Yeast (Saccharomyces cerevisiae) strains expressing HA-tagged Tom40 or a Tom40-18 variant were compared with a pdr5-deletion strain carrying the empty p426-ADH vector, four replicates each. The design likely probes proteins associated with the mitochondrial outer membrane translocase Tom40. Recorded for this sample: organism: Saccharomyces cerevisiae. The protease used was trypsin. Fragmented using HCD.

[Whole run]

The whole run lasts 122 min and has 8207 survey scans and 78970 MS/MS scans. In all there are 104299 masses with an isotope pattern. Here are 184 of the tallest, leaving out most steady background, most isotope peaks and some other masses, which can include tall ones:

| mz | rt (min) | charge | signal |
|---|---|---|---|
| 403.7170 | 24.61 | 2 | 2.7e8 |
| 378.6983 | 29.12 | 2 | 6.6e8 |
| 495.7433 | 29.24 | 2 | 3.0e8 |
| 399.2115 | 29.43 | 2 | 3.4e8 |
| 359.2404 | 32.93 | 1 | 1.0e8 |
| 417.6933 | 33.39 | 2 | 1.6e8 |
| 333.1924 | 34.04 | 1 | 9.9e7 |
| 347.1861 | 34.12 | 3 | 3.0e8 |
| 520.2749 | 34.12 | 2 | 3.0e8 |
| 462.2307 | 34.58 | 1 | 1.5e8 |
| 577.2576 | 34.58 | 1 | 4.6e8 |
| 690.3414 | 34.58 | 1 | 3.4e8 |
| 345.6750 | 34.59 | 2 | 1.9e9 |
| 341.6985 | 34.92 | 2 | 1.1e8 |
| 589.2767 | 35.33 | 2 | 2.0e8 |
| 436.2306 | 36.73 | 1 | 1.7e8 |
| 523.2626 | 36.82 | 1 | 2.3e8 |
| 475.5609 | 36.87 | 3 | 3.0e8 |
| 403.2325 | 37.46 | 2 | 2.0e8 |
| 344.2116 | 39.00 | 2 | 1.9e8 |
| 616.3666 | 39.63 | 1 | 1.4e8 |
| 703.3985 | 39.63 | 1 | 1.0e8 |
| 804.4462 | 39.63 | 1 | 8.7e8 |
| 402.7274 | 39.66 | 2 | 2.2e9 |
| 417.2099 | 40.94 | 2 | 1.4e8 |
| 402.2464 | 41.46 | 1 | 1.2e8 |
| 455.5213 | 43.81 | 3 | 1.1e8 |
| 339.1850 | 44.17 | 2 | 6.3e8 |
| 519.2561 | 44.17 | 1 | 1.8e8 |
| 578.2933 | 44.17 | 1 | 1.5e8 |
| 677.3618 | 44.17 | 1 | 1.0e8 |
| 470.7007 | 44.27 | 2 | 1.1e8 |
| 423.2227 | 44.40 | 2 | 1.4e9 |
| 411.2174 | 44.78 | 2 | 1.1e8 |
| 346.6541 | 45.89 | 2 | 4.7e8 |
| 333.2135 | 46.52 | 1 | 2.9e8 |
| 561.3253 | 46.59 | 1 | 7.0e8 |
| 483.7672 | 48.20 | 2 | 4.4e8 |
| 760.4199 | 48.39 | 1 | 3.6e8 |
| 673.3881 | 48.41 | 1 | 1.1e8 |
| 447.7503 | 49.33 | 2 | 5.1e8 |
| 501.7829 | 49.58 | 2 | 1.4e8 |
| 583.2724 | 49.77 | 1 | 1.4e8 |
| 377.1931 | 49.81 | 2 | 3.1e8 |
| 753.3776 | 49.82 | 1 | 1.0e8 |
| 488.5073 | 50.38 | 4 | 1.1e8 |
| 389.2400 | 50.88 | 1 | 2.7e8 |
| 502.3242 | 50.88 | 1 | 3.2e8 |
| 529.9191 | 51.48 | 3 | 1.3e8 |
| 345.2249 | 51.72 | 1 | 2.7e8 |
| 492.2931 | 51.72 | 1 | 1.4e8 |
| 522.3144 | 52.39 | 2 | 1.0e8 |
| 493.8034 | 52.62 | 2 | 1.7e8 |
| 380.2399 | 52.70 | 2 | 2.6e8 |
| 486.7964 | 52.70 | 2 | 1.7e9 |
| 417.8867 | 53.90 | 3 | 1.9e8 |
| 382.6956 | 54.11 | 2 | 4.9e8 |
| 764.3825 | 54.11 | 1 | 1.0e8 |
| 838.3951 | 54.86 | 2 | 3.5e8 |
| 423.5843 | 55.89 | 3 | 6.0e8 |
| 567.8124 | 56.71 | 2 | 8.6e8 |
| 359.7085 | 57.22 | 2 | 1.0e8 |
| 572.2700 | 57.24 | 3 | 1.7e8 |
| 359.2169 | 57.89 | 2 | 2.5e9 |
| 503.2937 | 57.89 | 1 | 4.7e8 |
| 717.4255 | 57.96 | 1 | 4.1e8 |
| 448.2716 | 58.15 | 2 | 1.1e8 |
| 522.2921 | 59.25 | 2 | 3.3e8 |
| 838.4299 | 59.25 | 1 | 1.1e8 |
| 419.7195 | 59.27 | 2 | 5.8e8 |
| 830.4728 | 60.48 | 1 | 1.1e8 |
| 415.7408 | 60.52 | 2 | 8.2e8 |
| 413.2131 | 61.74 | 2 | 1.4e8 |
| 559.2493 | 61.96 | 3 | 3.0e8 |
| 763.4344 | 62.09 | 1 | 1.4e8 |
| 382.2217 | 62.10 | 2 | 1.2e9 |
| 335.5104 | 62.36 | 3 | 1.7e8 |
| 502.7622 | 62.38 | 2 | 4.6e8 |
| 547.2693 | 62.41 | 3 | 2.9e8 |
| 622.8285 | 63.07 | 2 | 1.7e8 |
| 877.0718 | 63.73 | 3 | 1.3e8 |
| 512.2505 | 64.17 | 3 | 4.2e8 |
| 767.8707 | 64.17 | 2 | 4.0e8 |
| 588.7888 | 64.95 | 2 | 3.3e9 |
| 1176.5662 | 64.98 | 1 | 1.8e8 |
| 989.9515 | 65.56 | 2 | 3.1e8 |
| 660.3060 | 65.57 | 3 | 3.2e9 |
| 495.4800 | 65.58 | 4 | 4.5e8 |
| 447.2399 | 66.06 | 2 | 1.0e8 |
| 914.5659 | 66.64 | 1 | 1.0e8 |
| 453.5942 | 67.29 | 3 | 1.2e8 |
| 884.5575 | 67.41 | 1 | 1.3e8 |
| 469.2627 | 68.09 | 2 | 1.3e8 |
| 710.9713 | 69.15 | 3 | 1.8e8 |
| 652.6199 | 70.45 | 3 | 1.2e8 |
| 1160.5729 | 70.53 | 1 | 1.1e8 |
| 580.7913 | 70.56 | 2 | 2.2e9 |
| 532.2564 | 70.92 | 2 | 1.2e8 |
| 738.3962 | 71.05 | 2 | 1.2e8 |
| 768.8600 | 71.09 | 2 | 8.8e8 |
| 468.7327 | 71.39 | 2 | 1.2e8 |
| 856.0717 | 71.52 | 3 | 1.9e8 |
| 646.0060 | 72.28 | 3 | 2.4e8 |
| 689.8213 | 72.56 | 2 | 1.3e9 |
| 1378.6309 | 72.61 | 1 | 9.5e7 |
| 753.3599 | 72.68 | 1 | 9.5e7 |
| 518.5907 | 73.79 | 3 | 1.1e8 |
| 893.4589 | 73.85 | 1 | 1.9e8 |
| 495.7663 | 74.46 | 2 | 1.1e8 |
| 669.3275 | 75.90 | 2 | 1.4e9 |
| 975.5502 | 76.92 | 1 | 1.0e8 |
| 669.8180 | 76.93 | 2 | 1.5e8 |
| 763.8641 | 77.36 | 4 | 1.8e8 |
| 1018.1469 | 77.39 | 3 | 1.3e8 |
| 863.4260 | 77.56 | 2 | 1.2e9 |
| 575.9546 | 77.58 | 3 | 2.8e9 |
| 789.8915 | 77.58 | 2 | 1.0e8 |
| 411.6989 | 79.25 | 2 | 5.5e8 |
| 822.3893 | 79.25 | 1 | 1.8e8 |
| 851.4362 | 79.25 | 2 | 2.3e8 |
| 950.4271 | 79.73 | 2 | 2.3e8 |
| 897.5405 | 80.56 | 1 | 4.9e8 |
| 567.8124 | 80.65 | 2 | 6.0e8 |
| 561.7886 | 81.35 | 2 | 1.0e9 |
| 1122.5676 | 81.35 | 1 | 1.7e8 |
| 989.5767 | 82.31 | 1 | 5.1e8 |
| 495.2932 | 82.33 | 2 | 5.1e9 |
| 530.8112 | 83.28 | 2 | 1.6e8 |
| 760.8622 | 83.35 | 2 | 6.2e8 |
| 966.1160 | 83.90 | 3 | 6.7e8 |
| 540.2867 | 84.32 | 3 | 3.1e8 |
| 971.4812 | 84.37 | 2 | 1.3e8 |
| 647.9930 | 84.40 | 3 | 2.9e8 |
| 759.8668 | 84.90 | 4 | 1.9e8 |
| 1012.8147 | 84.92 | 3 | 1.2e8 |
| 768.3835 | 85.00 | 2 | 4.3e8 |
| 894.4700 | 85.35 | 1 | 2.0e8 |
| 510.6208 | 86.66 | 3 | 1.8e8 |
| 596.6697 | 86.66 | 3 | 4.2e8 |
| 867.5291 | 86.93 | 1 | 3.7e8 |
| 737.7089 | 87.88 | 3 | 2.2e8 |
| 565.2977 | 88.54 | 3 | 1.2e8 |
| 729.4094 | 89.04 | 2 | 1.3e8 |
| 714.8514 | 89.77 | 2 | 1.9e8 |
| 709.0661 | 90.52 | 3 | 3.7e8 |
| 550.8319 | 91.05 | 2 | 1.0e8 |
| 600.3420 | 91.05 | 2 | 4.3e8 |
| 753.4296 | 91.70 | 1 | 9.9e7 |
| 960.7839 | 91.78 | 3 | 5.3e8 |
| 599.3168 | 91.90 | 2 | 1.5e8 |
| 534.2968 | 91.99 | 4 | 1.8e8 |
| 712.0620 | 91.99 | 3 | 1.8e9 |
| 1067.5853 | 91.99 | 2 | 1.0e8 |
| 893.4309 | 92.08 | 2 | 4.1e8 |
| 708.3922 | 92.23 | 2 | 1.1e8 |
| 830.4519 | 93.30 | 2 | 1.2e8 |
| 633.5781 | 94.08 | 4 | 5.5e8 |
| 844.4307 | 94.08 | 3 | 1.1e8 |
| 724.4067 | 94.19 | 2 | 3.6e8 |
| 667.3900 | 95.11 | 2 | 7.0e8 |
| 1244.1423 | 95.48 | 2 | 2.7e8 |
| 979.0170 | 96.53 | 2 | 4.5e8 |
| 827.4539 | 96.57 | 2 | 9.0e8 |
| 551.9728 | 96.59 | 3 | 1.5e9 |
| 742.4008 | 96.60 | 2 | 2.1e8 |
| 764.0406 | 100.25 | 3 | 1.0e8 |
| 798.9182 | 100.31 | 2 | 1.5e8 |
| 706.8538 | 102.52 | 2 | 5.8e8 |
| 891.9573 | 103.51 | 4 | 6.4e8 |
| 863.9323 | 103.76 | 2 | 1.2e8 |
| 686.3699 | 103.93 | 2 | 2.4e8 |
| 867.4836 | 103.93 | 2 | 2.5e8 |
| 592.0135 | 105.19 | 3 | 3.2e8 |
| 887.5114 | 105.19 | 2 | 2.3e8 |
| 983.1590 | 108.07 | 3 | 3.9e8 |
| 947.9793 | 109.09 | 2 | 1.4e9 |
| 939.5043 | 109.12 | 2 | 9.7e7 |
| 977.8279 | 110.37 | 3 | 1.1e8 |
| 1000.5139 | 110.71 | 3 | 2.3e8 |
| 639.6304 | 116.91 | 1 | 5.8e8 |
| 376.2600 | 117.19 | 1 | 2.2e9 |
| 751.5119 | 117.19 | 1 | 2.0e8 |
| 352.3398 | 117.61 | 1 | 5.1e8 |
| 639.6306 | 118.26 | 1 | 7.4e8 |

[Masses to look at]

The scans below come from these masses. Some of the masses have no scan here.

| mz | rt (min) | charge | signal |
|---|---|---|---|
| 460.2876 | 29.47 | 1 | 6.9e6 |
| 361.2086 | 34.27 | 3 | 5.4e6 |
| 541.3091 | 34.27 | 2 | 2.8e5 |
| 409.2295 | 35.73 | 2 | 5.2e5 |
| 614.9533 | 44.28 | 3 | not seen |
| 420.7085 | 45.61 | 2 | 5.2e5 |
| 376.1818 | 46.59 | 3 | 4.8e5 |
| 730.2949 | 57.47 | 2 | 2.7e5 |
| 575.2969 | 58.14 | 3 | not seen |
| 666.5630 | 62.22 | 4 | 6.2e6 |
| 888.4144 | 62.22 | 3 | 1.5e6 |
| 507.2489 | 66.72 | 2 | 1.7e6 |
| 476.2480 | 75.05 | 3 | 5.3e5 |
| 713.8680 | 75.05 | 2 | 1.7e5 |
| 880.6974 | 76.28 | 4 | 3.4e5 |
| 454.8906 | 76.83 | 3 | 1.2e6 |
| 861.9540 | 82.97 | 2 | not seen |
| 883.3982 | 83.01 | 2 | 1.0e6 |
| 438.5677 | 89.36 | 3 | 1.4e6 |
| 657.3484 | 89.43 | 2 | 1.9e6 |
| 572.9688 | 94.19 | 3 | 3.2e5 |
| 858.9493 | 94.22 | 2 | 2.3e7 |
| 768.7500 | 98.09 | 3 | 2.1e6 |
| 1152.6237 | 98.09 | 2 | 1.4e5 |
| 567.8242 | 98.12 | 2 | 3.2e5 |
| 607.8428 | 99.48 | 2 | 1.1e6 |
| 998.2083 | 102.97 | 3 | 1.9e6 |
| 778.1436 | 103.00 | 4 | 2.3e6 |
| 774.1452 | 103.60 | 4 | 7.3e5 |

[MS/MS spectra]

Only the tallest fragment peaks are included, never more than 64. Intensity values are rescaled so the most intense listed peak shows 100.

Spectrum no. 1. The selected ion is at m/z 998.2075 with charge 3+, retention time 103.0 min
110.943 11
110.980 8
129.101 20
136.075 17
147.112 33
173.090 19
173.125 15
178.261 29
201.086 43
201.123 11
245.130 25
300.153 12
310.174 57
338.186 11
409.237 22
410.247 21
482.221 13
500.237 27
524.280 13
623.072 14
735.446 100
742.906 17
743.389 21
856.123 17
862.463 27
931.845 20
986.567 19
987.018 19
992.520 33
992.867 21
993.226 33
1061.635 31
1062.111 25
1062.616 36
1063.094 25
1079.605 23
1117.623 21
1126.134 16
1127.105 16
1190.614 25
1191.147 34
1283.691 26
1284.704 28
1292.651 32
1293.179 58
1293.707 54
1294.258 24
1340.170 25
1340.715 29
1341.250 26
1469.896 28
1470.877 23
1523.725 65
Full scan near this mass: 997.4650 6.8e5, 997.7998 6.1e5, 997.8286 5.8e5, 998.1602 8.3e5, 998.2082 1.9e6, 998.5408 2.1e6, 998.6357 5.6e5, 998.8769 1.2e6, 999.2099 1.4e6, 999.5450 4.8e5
Labelled peaks: 129.101 [y1-H2O], 136.075 [imm(Y)], 147.112 [y1], 173.090 [a2], 201.086 [b2], 300.153 [int AID], 310.174 [y2], 409.237 [y3], 482.221 [b5-H2O], 500.237 [b5], 524.280 [y4], 735.446 [y12(2+)], 862.463 [y7], 992.520 [precursor-NH3(3+)], 1062.111 [y18(2+)], 1062.616 [y18(2+)+i], 1117.623 [y19-NH3(2+)], 1126.134 [y19(2+)], 1283.691 [b23-H2O(2+)], 1469.896 [y12], 1523.725 [b14]
Putative peptide: EAIDAIEQPSRPTDKPLRLPLQDVYK
Probability correct: 0.90

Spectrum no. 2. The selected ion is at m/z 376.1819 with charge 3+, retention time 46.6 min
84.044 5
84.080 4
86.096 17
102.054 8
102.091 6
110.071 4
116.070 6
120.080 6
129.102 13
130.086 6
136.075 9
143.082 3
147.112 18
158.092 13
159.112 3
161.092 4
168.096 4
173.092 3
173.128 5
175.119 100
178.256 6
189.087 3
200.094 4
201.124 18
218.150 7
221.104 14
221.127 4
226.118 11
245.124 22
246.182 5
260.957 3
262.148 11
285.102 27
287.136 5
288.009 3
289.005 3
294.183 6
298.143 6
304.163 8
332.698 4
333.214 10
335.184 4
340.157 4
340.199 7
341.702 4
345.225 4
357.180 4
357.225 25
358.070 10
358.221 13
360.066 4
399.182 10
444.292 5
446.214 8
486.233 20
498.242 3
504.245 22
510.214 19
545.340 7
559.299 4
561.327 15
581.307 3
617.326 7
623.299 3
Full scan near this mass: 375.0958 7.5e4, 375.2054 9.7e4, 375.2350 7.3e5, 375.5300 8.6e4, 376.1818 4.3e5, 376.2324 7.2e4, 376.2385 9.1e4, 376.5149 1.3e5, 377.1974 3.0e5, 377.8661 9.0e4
Labelled peaks: 84.044 [imm(E-H2O)], 86.096 [imm(L/I)], 102.054 [imm(E)], 110.071 [imm(H)], 158.092 [y1-NH3], 175.119 [y1], 221.104 [b2-CH4SO], 285.102 [b2], 287.136 [y2-NH3], 304.163 [y2], 446.214 [b4-CH4SO], 486.233 [y4-H2O], 504.245 [y4], 510.214 [b4], 559.299 [b5-CH4SO], 617.326 [y5], 623.299 [b5]
Putative peptide: M[Oxidation]HPQLEAER
Probability correct: 0.99

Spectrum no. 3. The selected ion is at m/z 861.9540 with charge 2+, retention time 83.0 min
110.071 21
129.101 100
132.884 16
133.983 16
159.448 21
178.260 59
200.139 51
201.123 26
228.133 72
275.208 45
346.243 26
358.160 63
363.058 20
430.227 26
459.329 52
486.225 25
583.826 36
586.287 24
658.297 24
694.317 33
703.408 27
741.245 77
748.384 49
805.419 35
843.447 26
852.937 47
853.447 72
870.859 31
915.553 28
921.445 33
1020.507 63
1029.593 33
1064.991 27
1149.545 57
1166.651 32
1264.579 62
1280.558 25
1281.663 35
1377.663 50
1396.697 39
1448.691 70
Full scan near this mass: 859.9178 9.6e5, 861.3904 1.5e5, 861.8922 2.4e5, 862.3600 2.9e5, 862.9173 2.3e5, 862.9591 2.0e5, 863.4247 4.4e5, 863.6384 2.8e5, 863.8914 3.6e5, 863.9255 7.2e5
Labelled peaks: 110.071 [imm(H)], 129.101 [y1-H2O], 200.139 [a2], 228.133 [b2], 275.208 [y2], 346.243 [y3], 358.160 [int EDL], 459.329 [y4], 583.826 [y10(2+)], 694.317 [b6], 703.408 [y6], 748.384 [y13(2+)], 805.419 [y14(2+)], 852.937 [precursor-H2O(2+)], 853.447 [precursor-NH3(2+)], 915.553 [y8], 921.445 [b8], 1020.507 [b9], 1029.593 [y9], 1149.545 [b10], 1166.651 [y10], 1264.579 [b11], 1281.663 [y11], 1377.663 [b12], 1396.697 [y12], 1448.691 [b13]
Putative peptide: LNVDDHNLVEDLAKK
Probability correct: 0.99

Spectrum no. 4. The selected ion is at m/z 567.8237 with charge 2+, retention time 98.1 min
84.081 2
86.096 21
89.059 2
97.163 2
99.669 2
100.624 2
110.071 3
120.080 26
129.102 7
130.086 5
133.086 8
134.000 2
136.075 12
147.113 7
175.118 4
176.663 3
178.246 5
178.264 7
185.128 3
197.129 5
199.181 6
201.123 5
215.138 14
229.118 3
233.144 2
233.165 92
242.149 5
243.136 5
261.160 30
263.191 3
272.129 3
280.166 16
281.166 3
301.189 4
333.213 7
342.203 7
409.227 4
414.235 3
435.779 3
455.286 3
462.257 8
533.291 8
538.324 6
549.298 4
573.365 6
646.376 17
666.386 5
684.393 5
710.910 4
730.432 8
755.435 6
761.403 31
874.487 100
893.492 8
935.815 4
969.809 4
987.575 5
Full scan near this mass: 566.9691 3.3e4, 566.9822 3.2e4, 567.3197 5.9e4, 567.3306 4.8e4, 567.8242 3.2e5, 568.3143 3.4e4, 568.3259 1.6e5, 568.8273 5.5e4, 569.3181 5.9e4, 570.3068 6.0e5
Labelled peaks: 84.081 [imm(K-NH3)], 86.096 [imm(L/I)], 120.080 [imm(F)], 129.102 [y1-H2O], 130.086 [y1-NH3], 147.113 [y1], 185.128 [int LA], 201.123 [int ID-CO], 229.118 [int ID], 233.165 [a2], 261.160 [b2], 333.213 [y3], 342.203 [int IID], 455.286 [int IIDL], 462.257 [y4], 533.291 [y5], 646.376 [y6], 761.403 [y7], 874.487 [y8], 987.575 [y9]
Putative peptide: FIIDLAESVK
Probability correct: 0.99

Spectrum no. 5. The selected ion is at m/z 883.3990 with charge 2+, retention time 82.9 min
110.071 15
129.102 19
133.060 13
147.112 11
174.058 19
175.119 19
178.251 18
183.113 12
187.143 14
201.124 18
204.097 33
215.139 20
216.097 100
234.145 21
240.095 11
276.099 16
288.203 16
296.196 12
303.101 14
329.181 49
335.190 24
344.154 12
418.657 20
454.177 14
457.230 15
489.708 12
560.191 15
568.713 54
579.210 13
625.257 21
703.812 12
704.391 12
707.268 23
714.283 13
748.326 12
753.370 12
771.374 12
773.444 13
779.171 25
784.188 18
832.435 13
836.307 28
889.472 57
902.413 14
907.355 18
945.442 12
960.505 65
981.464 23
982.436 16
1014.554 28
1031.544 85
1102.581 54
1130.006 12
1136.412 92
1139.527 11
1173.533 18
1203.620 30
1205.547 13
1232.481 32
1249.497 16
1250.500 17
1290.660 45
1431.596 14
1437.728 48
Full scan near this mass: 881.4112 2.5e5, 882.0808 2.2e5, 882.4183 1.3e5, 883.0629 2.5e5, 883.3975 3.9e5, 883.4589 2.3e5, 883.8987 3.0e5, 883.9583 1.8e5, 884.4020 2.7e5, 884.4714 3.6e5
Labelled peaks: 133.060 [y1], 204.097 [y2], 276.099 [b2], 579.210 [b5], 707.268 [b6], 836.307 [b7], 907.355 [b8], 1136.412 [b10], 1232.481 [b11-NH3], 1249.497 [b11], 1250.500 [b11+i], 1431.596 [b13-H2O]
Putative peptide: M[Oxidation]QSDTQEANDIVTLAN
Probability correct: 0.99

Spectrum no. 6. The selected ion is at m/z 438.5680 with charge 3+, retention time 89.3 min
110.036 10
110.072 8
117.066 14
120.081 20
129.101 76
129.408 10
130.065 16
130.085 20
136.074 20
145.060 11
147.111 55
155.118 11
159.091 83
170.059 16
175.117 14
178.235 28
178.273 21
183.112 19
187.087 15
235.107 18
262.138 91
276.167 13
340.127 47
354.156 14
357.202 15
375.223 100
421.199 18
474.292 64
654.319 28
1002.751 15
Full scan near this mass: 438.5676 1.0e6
Labelled peaks: 117.066 [a2], 120.081 [imm(F)], 129.101 [y1-H2O], 130.085 [y1-NH3], 136.074 [imm(Y)], 145.060 [b2], 147.111 [y1], 159.091 [imm(W)], 235.107 [int SF], 262.138 [y2], 276.167 [int FK], 357.202 [y6-H2O(2+)], 375.223 [y3], 474.292 [y4], 654.319 [b6]
Putative peptide: GSFKYAWVLDK
Probability correct: 0.99

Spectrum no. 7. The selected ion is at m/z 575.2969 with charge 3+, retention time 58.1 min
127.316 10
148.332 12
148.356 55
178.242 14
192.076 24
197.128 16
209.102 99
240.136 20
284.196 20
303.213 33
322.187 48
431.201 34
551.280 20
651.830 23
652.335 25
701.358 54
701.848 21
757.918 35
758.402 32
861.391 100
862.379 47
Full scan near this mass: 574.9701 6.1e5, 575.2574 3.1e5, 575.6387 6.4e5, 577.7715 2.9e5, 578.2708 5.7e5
Labelled peaks: none
Putative peptide: unassigned

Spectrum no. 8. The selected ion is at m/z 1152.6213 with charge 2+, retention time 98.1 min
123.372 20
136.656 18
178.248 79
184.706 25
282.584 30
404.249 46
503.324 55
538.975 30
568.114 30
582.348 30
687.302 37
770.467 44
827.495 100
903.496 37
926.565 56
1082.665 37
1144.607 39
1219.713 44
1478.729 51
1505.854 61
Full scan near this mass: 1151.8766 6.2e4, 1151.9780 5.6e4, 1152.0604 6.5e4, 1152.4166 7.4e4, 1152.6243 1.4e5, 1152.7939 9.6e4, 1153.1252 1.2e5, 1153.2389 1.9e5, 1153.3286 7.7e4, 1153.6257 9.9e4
Labelled peaks: 404.249 [y4], 503.324 [y5], 770.467 [y8], 827.495 [y9], 926.565 [y10], 1082.665 [y12], 1219.713 [y13], 1505.854 [y16]
Putative peptide: IAEWADITNAHGVVGPGIVSGLK
Probability correct: 0.90

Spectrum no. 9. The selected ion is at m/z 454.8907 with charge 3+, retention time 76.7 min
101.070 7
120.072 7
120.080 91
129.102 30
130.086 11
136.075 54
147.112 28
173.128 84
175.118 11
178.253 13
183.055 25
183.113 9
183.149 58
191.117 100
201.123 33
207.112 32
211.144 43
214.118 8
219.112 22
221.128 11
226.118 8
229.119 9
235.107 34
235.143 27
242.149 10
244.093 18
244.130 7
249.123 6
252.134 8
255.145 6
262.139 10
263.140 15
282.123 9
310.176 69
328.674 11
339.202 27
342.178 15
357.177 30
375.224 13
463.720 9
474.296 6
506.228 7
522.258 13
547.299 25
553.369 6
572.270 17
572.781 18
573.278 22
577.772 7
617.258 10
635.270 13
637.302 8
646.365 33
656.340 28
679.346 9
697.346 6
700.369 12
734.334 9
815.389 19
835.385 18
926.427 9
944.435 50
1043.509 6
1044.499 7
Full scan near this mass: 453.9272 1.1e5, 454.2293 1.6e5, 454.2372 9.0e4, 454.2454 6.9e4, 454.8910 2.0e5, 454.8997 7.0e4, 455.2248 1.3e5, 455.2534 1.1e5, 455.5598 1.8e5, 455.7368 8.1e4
Labelled peaks: 120.080 [imm(F)], 129.102 [y1-H2O], 130.086 [y1-NH3], 136.075 [imm(Y)], 147.112 [y1], 173.128 [int TV-CO], 183.113 [int TV-H2O], 191.117 [a2], 201.123 [int TV], 219.112 [b2], 221.128 [int FT-CO], 229.119 [int VE], 244.130 [int DK], 249.123 [int FT], 310.176 [y2], 342.178 [y5-NH3(2+)], 463.720 [y7-H2O(2+)], 506.228 [int DKFD], 522.258 [y8(2+)], 572.270 [y4], 572.781 [y9(2+)], 573.278 [y9(2+)+i], 637.302 [y10-H2O(2+)], 700.369 [y5], 815.389 [y6], 926.427 [y7-H2O], 944.435 [y7], 1043.509 [y8]
Putative peptide: AFTVEDKFDYK
Probability correct: 0.99

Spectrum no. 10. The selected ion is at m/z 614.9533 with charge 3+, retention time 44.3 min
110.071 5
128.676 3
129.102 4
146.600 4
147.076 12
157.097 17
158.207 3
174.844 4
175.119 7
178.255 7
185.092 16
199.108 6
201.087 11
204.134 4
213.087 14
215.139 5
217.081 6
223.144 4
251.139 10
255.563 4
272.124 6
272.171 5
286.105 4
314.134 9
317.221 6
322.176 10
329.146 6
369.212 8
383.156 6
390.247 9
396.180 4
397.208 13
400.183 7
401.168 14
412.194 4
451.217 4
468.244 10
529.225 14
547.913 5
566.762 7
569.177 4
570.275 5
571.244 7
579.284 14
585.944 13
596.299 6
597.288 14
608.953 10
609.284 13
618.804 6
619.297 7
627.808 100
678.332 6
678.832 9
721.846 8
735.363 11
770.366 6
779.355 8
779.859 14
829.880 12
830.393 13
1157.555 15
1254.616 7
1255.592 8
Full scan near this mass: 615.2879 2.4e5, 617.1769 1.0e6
Labelled peaks: 110.071 [imm(H)], 157.097 [a2], 175.119 [y1], 185.092 [b2], 199.108 [int PT], 217.081 [int TD], 314.134 [int PTD], 383.156 [b4-H2O], 390.247 [y3], 401.168 [b4], 570.275 [y10-H2O(2+)], 579.284 [y10(2+)], 585.944 [y16(3+)], 608.953 [precursor-H2O(3+)], 609.284 [precursor-NH3(3+)], 618.804 [y11-H2O(2+)], 619.297 [y11-NH3(2+)], 627.808 [y11(2+)], 678.332 [y12(2+)], 678.832 [y12(2+)+i], 721.846 [y13(2+)], 735.363 [y6], 770.366 [y14-H2O(2+)], 779.355 [y14(2+)], 779.859 [y14(2+)+i], 829.880 [y15(2+)], 1157.555 [y10], 1254.616 [y11]
Putative peptide: SPTDSTPPSTHTEDSKR
Probability correct: 0.99

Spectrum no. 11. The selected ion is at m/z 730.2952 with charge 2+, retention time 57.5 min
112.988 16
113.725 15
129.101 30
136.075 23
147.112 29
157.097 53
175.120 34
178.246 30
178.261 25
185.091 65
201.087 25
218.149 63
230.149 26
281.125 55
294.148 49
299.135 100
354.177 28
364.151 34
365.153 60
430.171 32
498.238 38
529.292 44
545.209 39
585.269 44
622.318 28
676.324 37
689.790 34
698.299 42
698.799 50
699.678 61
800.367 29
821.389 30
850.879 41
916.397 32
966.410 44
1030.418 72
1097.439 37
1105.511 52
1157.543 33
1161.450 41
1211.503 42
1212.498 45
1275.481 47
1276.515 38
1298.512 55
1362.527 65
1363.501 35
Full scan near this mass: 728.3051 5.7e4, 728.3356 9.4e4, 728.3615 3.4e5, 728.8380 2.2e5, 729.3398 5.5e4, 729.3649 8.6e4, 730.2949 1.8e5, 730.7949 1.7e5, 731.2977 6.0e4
Labelled peaks: 129.101 [y1-H2O], 147.112 [y1], 157.097 [a2], 185.091 [b2], 230.149 [y2-CH4SO], 281.125 [b3-H2O], 294.148 [y2], 299.135 [b3], 430.171 [b4], 498.238 [y4], 545.209 [b5], 585.269 [y5], 622.318 [y6-CH4SO], 698.299 [precursor-CH4SO(2+)], 698.799 [precursor-CH4SO(2+)+i], 800.367 [y7], 966.410 [y9-CH4SO], 1030.418 [y9], 1161.450 [y10], 1211.503 [y11-CH4SO], 1212.498 [y11-CH4SO+i], 1275.481 [y11], 1362.527 [y12]
Putative peptide: PSNMDDNTSGFM[Oxidation]K
Probability correct: 0.99

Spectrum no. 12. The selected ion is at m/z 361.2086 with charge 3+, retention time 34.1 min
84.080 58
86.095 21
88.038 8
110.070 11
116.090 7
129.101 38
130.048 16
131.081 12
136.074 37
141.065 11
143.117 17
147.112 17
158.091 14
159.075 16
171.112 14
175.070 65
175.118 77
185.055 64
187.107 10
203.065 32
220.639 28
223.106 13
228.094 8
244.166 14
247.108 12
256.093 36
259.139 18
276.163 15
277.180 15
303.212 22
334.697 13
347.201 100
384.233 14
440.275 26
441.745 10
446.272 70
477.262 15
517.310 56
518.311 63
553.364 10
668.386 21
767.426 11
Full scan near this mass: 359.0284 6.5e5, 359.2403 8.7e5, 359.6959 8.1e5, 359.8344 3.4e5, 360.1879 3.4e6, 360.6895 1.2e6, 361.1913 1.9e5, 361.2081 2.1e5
Labelled peaks: 84.080 [imm(K-NH3)], 86.095 [imm(L/I)], 88.038 [imm(D)], 110.070 [imm(H)], 158.091 [y1-NH3], 175.118 [y1], 220.639 [y3(2+)], 277.180 [y4(2+)], 303.212 [y2], 334.697 [y5(2+)], 384.233 [y6(2+)], 440.275 [y3], 441.745 [y7(2+)], 477.262 [y8(2+)], 553.364 [y4], 668.386 [y5]
Putative peptide: KADVDLHKR
Probability correct: 0.99

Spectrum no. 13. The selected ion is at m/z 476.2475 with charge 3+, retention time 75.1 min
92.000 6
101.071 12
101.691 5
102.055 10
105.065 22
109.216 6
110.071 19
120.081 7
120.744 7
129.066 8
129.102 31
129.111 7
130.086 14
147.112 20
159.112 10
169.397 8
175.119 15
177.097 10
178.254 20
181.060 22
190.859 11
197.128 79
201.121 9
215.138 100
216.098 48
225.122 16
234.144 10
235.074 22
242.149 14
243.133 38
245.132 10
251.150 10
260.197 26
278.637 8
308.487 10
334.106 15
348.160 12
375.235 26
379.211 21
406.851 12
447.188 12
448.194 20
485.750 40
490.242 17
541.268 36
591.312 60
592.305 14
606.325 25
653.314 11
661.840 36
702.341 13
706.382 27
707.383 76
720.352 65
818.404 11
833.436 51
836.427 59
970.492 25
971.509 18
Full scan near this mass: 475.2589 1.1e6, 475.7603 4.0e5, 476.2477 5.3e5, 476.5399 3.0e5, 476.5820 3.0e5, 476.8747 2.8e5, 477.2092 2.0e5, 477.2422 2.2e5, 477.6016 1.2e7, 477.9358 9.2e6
Labelled peaks: 101.071 [imm(Q)], 102.055 [imm(E)], 110.071 [imm(H)], 175.119 [y1], 201.121 [int IS], 215.138 [int IE-CO], 216.098 [b2], 225.122 [int IE-H2O], 242.149 [int QL], 243.133 [int IE], 251.150 [int HI], 375.235 [y3], 379.211 [int LQH], 485.750 [y8(2+)], 541.268 [y9-NH3(2+)], 591.312 [y5], 606.325 [y10(2+)], 661.840 [y11-NH3(2+)], 702.341 [y6-H2O], 707.383 [b6], 720.352 [y6], 833.436 [y7], 836.427 [b7], 970.492 [y8]
Putative peptide: SQLQHIESEISR
Probability correct: 0.99

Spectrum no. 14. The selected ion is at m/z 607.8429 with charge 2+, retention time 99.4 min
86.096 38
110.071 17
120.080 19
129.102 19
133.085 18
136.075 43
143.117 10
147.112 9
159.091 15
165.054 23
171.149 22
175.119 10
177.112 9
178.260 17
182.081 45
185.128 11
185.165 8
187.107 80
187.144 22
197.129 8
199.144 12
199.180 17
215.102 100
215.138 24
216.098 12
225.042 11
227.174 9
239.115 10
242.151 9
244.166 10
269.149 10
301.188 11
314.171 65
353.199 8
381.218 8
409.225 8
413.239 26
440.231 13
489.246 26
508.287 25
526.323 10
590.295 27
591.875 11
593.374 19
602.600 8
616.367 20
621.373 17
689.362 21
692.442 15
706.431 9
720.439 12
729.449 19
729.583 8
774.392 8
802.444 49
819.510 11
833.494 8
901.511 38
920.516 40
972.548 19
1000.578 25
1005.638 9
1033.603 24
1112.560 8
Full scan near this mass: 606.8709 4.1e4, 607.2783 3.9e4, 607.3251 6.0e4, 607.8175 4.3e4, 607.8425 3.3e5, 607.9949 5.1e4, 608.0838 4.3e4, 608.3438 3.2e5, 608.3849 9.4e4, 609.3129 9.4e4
Labelled peaks: 86.096 [imm(L/I)], 110.071 [imm(H)], 136.075 [imm(Y)], 171.149 [int VV-CO], 182.081 [y1], 187.107 [a2], 199.144 [int VV], 215.102 [b2], 239.115 [int TH], 314.171 [b3], 413.239 [b4], 489.246 [y4], 526.323 [b5], 590.295 [y5], 689.362 [y6], 802.444 [y7], 901.511 [y8], 920.516 [b9], 1000.578 [y9], 1033.603 [b10]
Putative peptide: DVVVLVTHGIY
Probability correct: 0.99

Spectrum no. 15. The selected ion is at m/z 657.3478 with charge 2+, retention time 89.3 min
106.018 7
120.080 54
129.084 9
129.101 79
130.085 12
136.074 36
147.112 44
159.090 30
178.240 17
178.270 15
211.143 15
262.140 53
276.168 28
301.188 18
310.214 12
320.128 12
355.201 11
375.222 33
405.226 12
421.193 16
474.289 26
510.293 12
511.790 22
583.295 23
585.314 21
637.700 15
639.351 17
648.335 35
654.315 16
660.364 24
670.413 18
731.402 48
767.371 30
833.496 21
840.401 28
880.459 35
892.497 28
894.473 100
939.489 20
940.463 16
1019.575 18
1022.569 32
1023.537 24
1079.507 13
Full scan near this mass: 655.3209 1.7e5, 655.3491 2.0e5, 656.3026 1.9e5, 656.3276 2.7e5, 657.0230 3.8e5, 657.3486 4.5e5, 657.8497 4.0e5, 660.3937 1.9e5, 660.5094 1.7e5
Same neutral mass as scan 6, at another charge and at about the same time. The peaks in common include scan 6's b6, y1, y2, y3 and y4.
Labelled peaks: 120.080 [imm(F)], 129.101 [y1-H2O], 130.085 [y1-NH3], 136.074 [imm(Y)], 147.112 [y1], 159.090 [imm(W)], 262.140 [y2], 276.168 [int FK], 375.222 [y3], 474.289 [y4], 511.790 [y8(2+)], 583.295 [b5], 585.314 [y9(2+)], 648.335 [precursor-H2O(2+)], 654.315 [b6], 660.364 [y5], 731.402 [y6], 840.401 [b7], 894.473 [y7], 939.489 [b8], 1022.569 [y8]
Putative peptide: GSFKYAWVLDK
Probability correct: 0.99

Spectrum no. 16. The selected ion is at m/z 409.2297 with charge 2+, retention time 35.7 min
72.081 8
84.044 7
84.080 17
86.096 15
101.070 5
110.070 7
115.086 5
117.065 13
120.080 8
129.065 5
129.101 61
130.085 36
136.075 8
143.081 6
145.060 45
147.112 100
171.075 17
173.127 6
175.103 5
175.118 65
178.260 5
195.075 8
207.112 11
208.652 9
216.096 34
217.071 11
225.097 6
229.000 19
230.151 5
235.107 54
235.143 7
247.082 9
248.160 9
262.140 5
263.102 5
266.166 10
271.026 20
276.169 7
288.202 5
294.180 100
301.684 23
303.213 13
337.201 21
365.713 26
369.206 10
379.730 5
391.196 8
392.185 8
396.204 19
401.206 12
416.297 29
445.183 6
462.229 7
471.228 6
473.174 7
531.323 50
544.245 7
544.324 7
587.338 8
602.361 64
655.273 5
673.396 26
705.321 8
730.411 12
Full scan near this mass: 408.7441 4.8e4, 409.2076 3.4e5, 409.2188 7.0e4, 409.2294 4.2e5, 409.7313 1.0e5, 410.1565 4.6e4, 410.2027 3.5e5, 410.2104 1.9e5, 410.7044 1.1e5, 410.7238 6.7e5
Labelled peaks: 84.080 [imm(K-NH3)], 86.096 [imm(L/I)], 117.065 [a2], 145.060 [b2], 175.118 [y1], 216.096 [b3], 266.166 [y4(2+)], 301.684 [y5(2+)], 303.213 [y2], 337.201 [y6(2+)], 365.713 [y7(2+)], 416.297 [y3], 531.323 [y4], 602.361 [y5], 673.396 [y6], 730.411 [y7]
Putative peptide: SGAADIKR
Probability correct: 0.99

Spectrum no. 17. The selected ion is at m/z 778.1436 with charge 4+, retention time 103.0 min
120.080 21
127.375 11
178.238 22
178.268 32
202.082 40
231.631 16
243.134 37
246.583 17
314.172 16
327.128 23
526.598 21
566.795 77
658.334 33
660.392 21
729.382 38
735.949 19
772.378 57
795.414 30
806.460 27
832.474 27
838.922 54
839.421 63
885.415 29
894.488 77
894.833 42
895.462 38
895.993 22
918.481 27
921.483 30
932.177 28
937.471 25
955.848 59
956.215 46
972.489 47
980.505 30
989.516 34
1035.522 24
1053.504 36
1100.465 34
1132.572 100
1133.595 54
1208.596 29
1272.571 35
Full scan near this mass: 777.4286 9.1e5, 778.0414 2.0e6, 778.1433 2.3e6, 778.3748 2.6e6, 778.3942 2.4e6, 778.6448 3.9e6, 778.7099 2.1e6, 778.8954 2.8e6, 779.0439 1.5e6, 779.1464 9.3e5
Labelled peaks: 120.080 [imm(F)], 202.082 [b2], 327.128 [int PND], 566.795 [y9(2+)], 806.460 [y6], 838.922 [b15(2+)], 839.421 [b15(2+)+i], 895.462 [b16(2+)], 921.483 [y7], 937.471 [b17-NH3(2+)], 980.505 [b18-H2O(2+)], 1035.522 [y8], 1132.572 [y9], 1272.571 [b11]
Putative peptide: SNM[Oxidation]TSTNQHVRPPPILTSPNDFLNWVK
Probability correct: 0.90

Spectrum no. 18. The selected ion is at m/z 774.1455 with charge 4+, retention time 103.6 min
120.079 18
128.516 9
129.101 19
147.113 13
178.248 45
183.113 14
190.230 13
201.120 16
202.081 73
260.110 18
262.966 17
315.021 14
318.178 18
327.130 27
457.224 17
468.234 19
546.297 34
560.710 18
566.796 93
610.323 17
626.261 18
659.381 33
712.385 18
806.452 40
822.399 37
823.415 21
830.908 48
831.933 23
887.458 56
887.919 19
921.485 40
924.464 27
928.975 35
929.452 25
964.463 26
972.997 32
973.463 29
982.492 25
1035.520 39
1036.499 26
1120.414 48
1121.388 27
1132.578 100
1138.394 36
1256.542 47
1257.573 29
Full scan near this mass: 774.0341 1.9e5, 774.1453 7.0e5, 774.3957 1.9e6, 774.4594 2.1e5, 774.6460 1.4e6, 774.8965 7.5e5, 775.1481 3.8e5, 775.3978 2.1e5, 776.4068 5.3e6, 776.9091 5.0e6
Relative to scan 17, the neutral mass is about 15.99 Da lighter. Shared peaks include scan 17's b2, y6, y7, y8, y9 and y9(2+). Moved by the same mass, divided by the ion's charge: scan 17's b15(2+) to 830.908, b16(2+) to 887.458.
Labelled peaks: 120.079 [imm(F)], 129.101 [y1-H2O], 147.113 [y1], 202.081 [b2], 327.130 [int PND], 546.297 [y4], 566.796 [y9(2+)], 659.381 [y5], 806.452 [y6], 822.399 [b15-NH3(2+)], 830.908 [b15(2+)], 887.458 [b16(2+)], 921.485 [y7], 928.975 [b17-H2O(2+)], 929.452 [b17-NH3(2+)], 972.997 [b18-NH3(2+)], 1035.520 [y8], 1132.578 [y9]
Putative peptide: SNMTSTNQHVRPPPILTSPNDFLNWVK
Probability correct: 0.90

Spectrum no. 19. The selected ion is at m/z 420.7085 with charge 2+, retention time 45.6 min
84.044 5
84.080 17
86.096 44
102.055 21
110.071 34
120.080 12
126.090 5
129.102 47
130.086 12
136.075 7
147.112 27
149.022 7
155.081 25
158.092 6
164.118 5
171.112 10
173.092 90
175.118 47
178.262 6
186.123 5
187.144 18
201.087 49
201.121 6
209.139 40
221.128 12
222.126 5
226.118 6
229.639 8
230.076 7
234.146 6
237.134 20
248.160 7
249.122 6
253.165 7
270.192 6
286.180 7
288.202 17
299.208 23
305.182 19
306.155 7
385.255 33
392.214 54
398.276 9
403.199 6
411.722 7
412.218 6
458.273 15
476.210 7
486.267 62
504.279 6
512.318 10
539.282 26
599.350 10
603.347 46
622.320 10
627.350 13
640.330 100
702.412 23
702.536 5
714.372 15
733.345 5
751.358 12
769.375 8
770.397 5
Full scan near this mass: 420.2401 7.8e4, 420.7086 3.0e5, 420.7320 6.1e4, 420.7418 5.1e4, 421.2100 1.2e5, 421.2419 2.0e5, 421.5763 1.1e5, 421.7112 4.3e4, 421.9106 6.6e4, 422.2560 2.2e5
Labelled peaks: 84.044 [imm(E-H2O)], 84.080 [imm(K-NH3)], 102.055 [imm(E)], 120.080 [imm(F)], 129.102 [y1-H2O], 130.086 [y1-NH3], 147.112 [y1], 173.092 [a2], 201.087 [b2], 248.160 [y2], 305.182 [y3], 392.214 [y4], 539.282 [y5], 622.320 [y6-H2O], 640.330 [y6], 751.358 [y7-H2O], 769.375 [y7]
Putative peptide: AETFSGTK
Probability correct: 0.99

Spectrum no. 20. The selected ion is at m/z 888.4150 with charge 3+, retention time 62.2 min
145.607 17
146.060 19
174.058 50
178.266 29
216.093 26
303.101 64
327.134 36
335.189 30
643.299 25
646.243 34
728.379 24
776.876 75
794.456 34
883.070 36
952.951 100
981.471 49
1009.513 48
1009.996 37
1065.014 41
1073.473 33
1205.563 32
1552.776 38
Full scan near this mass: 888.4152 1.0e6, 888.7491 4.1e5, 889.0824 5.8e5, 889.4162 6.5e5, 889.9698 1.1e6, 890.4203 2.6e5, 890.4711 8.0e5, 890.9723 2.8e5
Labelled peaks: 174.058 [b1], 303.101 [b2], 335.189 [y3], 646.243 [b5], 776.876 [y15(2+)], 952.951 [y18(2+)], 981.471 [y10], 1009.513 [y19(2+)], 1065.014 [y20-NH3(2+)], 1205.563 [y12], 1552.776 [y15]
Putative peptide: [+42.0106]-MESQQLSQHPHISHGSAC[+71.0371]ASVTSK
Probability correct: 0.90

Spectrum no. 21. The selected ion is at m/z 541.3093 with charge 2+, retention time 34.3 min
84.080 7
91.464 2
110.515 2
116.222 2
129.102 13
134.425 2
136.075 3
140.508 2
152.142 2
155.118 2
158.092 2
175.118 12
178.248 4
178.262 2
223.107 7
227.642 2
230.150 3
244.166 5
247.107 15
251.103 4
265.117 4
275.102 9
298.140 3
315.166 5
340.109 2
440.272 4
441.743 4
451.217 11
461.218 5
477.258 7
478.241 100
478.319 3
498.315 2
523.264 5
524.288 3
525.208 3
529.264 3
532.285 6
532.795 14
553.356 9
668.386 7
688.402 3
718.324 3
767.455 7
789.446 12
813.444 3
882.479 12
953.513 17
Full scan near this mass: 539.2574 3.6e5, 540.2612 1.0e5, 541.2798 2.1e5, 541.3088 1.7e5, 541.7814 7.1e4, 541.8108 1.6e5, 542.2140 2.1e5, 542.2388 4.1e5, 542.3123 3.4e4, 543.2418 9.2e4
The same neutral mass as scan 12, in a different charge state and at about the same time. Recurring here: scan 12's y1, y3, y4, y5, y7(2+) and y8(2+).
Labelled peaks: 84.080 [imm(K-NH3)], 158.092 [y1-NH3], 175.118 [y1], 298.140 [b3-NH3], 315.166 [b3], 440.272 [y3], 441.743 [y7(2+)], 477.258 [y8(2+)], 529.264 [b5], 532.795 [precursor-NH3(2+)], 553.356 [y4], 668.386 [y5], 767.455 [y6], 882.479 [y7], 953.513 [y8]
Putative peptide: KADVDLHKR
Probability correct: 0.99

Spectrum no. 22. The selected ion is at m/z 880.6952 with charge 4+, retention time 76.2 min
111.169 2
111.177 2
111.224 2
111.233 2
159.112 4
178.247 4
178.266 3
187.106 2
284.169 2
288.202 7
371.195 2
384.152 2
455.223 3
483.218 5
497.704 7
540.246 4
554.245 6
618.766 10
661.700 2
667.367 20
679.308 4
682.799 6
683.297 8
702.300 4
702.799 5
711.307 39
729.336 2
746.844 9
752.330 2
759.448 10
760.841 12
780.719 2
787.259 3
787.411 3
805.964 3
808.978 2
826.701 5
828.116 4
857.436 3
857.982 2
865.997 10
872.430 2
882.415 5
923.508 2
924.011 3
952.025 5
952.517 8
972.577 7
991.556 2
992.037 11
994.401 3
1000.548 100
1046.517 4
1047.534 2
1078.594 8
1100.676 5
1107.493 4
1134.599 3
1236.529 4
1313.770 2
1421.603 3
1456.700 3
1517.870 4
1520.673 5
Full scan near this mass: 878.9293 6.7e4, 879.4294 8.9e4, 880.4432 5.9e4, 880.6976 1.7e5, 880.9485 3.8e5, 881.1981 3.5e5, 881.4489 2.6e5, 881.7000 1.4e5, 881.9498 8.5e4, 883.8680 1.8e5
Labelled peaks: 159.112 [a2], 187.106 [b2], 288.202 [y2], 384.152 [int PGDN], 483.218 [int PGDNV], 497.704 [b8(2+)], 554.245 [b9(2+)], 618.766 [b10(2+)], 667.367 [y18(3+)], 682.799 [b11(2+)], 683.297 [b11(2+)+i], 702.300 [b12-H2O(2+)], 702.799 [b12-NH3(2+)], 711.307 [b12(2+)], 752.330 [b13-NH3(2+)], 759.448 [y13(2+)], 760.841 [b13(2+)], 808.978 [y14(2+)], 865.997 [y15(2+)], 923.508 [y16(2+)], 924.011 [y16(2+)+i], 952.025 [y17(2+)], 972.577 [y8], 992.037 [y18-NH3(2+)], 994.401 [b8], 1000.548 [y18(2+)], 1078.594 [y20(2+)], 1100.676 [y9], 1107.493 [b9], 1236.529 [b10], 1313.770 [y11], 1421.603 [b12], 1517.870 [y13], 1520.673 [b13]
Putative peptide: SVEM[Oxidation]HHEQLEQGVPGDNVGFNVKNVSVK[Dimethyl]EIR
Probability correct: 0.75
Other contenders: another sequence or form, probability 0.25

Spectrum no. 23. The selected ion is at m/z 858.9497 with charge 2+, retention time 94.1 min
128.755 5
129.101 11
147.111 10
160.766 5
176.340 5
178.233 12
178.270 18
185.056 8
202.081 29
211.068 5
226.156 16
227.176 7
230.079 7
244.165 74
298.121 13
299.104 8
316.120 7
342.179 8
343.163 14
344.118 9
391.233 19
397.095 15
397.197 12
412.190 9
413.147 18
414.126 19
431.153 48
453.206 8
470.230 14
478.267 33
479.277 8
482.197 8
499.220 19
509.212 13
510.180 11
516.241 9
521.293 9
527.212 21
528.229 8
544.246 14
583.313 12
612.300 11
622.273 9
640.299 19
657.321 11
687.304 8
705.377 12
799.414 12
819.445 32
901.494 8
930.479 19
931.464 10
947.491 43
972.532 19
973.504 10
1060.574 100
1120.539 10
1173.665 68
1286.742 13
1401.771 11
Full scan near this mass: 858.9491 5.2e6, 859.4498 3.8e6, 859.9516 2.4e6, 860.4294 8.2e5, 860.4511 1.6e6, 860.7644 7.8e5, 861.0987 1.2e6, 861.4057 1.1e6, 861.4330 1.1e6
Labelled peaks: 129.101 [y1-H2O], 147.111 [y1], 185.056 [b2-NH3], 202.081 [b2], 226.156 [y2-H2O], 227.176 [int LL], 230.079 [int ND], 244.165 [y2], 299.104 [b3-NH3], 316.120 [b3], 342.179 [int NNI], 343.163 [int NDL], 344.118 [int NND], 391.233 [y3], 413.147 [b4-H2O], 414.126 [b4-NH3], 431.153 [b4], 478.267 [y4], 516.241 [a5], 527.212 [b5-NH3], 544.246 [b5], 640.299 [b6-NH3], 657.321 [b6], 819.445 [y7], 930.479 [y8-NH3], 947.491 [y8], 1060.574 [y9], 1173.665 [y10], 1286.742 [y11], 1401.771 [y12]
Putative peptide: SNNDLLLQNNISFPK
Probability correct: 0.99

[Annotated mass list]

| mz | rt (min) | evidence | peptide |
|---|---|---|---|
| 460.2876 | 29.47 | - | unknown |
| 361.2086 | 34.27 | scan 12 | KADVDLHKR |
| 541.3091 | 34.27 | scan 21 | KADVDLHKR |
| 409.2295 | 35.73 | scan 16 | SGAADIKR |
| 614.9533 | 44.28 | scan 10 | SPTDSTPPSTHTEDSKR |
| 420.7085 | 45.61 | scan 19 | AETFSGTK |
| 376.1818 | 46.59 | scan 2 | M[Oxidation]HPQLEAER |
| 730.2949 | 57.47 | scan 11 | PSNMDDNTSGFM[Oxidation]K |
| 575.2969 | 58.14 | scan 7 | unknown |
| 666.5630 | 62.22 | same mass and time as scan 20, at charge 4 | [+42.0106]-MESQQLSQHPHISHGSAC[+71.0371]ASVTSK |
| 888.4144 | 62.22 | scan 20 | [+42.0106]-MESQQLSQHPHISHGSAC[+71.0371]ASVTSK |
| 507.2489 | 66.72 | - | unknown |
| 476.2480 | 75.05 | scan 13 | SQLQHIESEISR |
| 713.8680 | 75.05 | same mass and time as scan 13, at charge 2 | SQLQHIESEISR |
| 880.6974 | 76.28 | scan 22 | SVEM[Oxidation]HHEQLEQGVPGDNVGFNVKNVSVK[Dimethyl]EIR (uncertain) |
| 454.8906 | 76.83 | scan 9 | AFTVEDKFDYK |
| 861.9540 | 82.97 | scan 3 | LNVDDHNLVEDLAKK |
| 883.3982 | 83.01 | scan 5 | M[Oxidation]QSDTQEANDIVTLAN |
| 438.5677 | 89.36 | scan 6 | GSFKYAWVLDK |
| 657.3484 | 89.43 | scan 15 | GSFKYAWVLDK |
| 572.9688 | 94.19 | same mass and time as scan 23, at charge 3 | SNNDLLLQNNISFPK |
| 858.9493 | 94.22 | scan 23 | SNNDLLLQNNISFPK |
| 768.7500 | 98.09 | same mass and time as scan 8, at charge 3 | IAEWADITNAHGVVGPGIVSGLK |
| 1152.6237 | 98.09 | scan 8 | IAEWADITNAHGVVGPGIVSGLK |
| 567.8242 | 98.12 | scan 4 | FIIDLAESVK |
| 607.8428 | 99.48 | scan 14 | DVVVLVTHGIY |
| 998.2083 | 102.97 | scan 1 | EAIDAIEQPSRPTDKPLRLPLQDVYK |
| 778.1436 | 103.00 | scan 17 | SNM[Oxidation]TSTNQHVRPPPILTSPNDFLNWVK |
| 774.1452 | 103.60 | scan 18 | SNMTSTNQHVRPPPILTSPNDFLNWVK |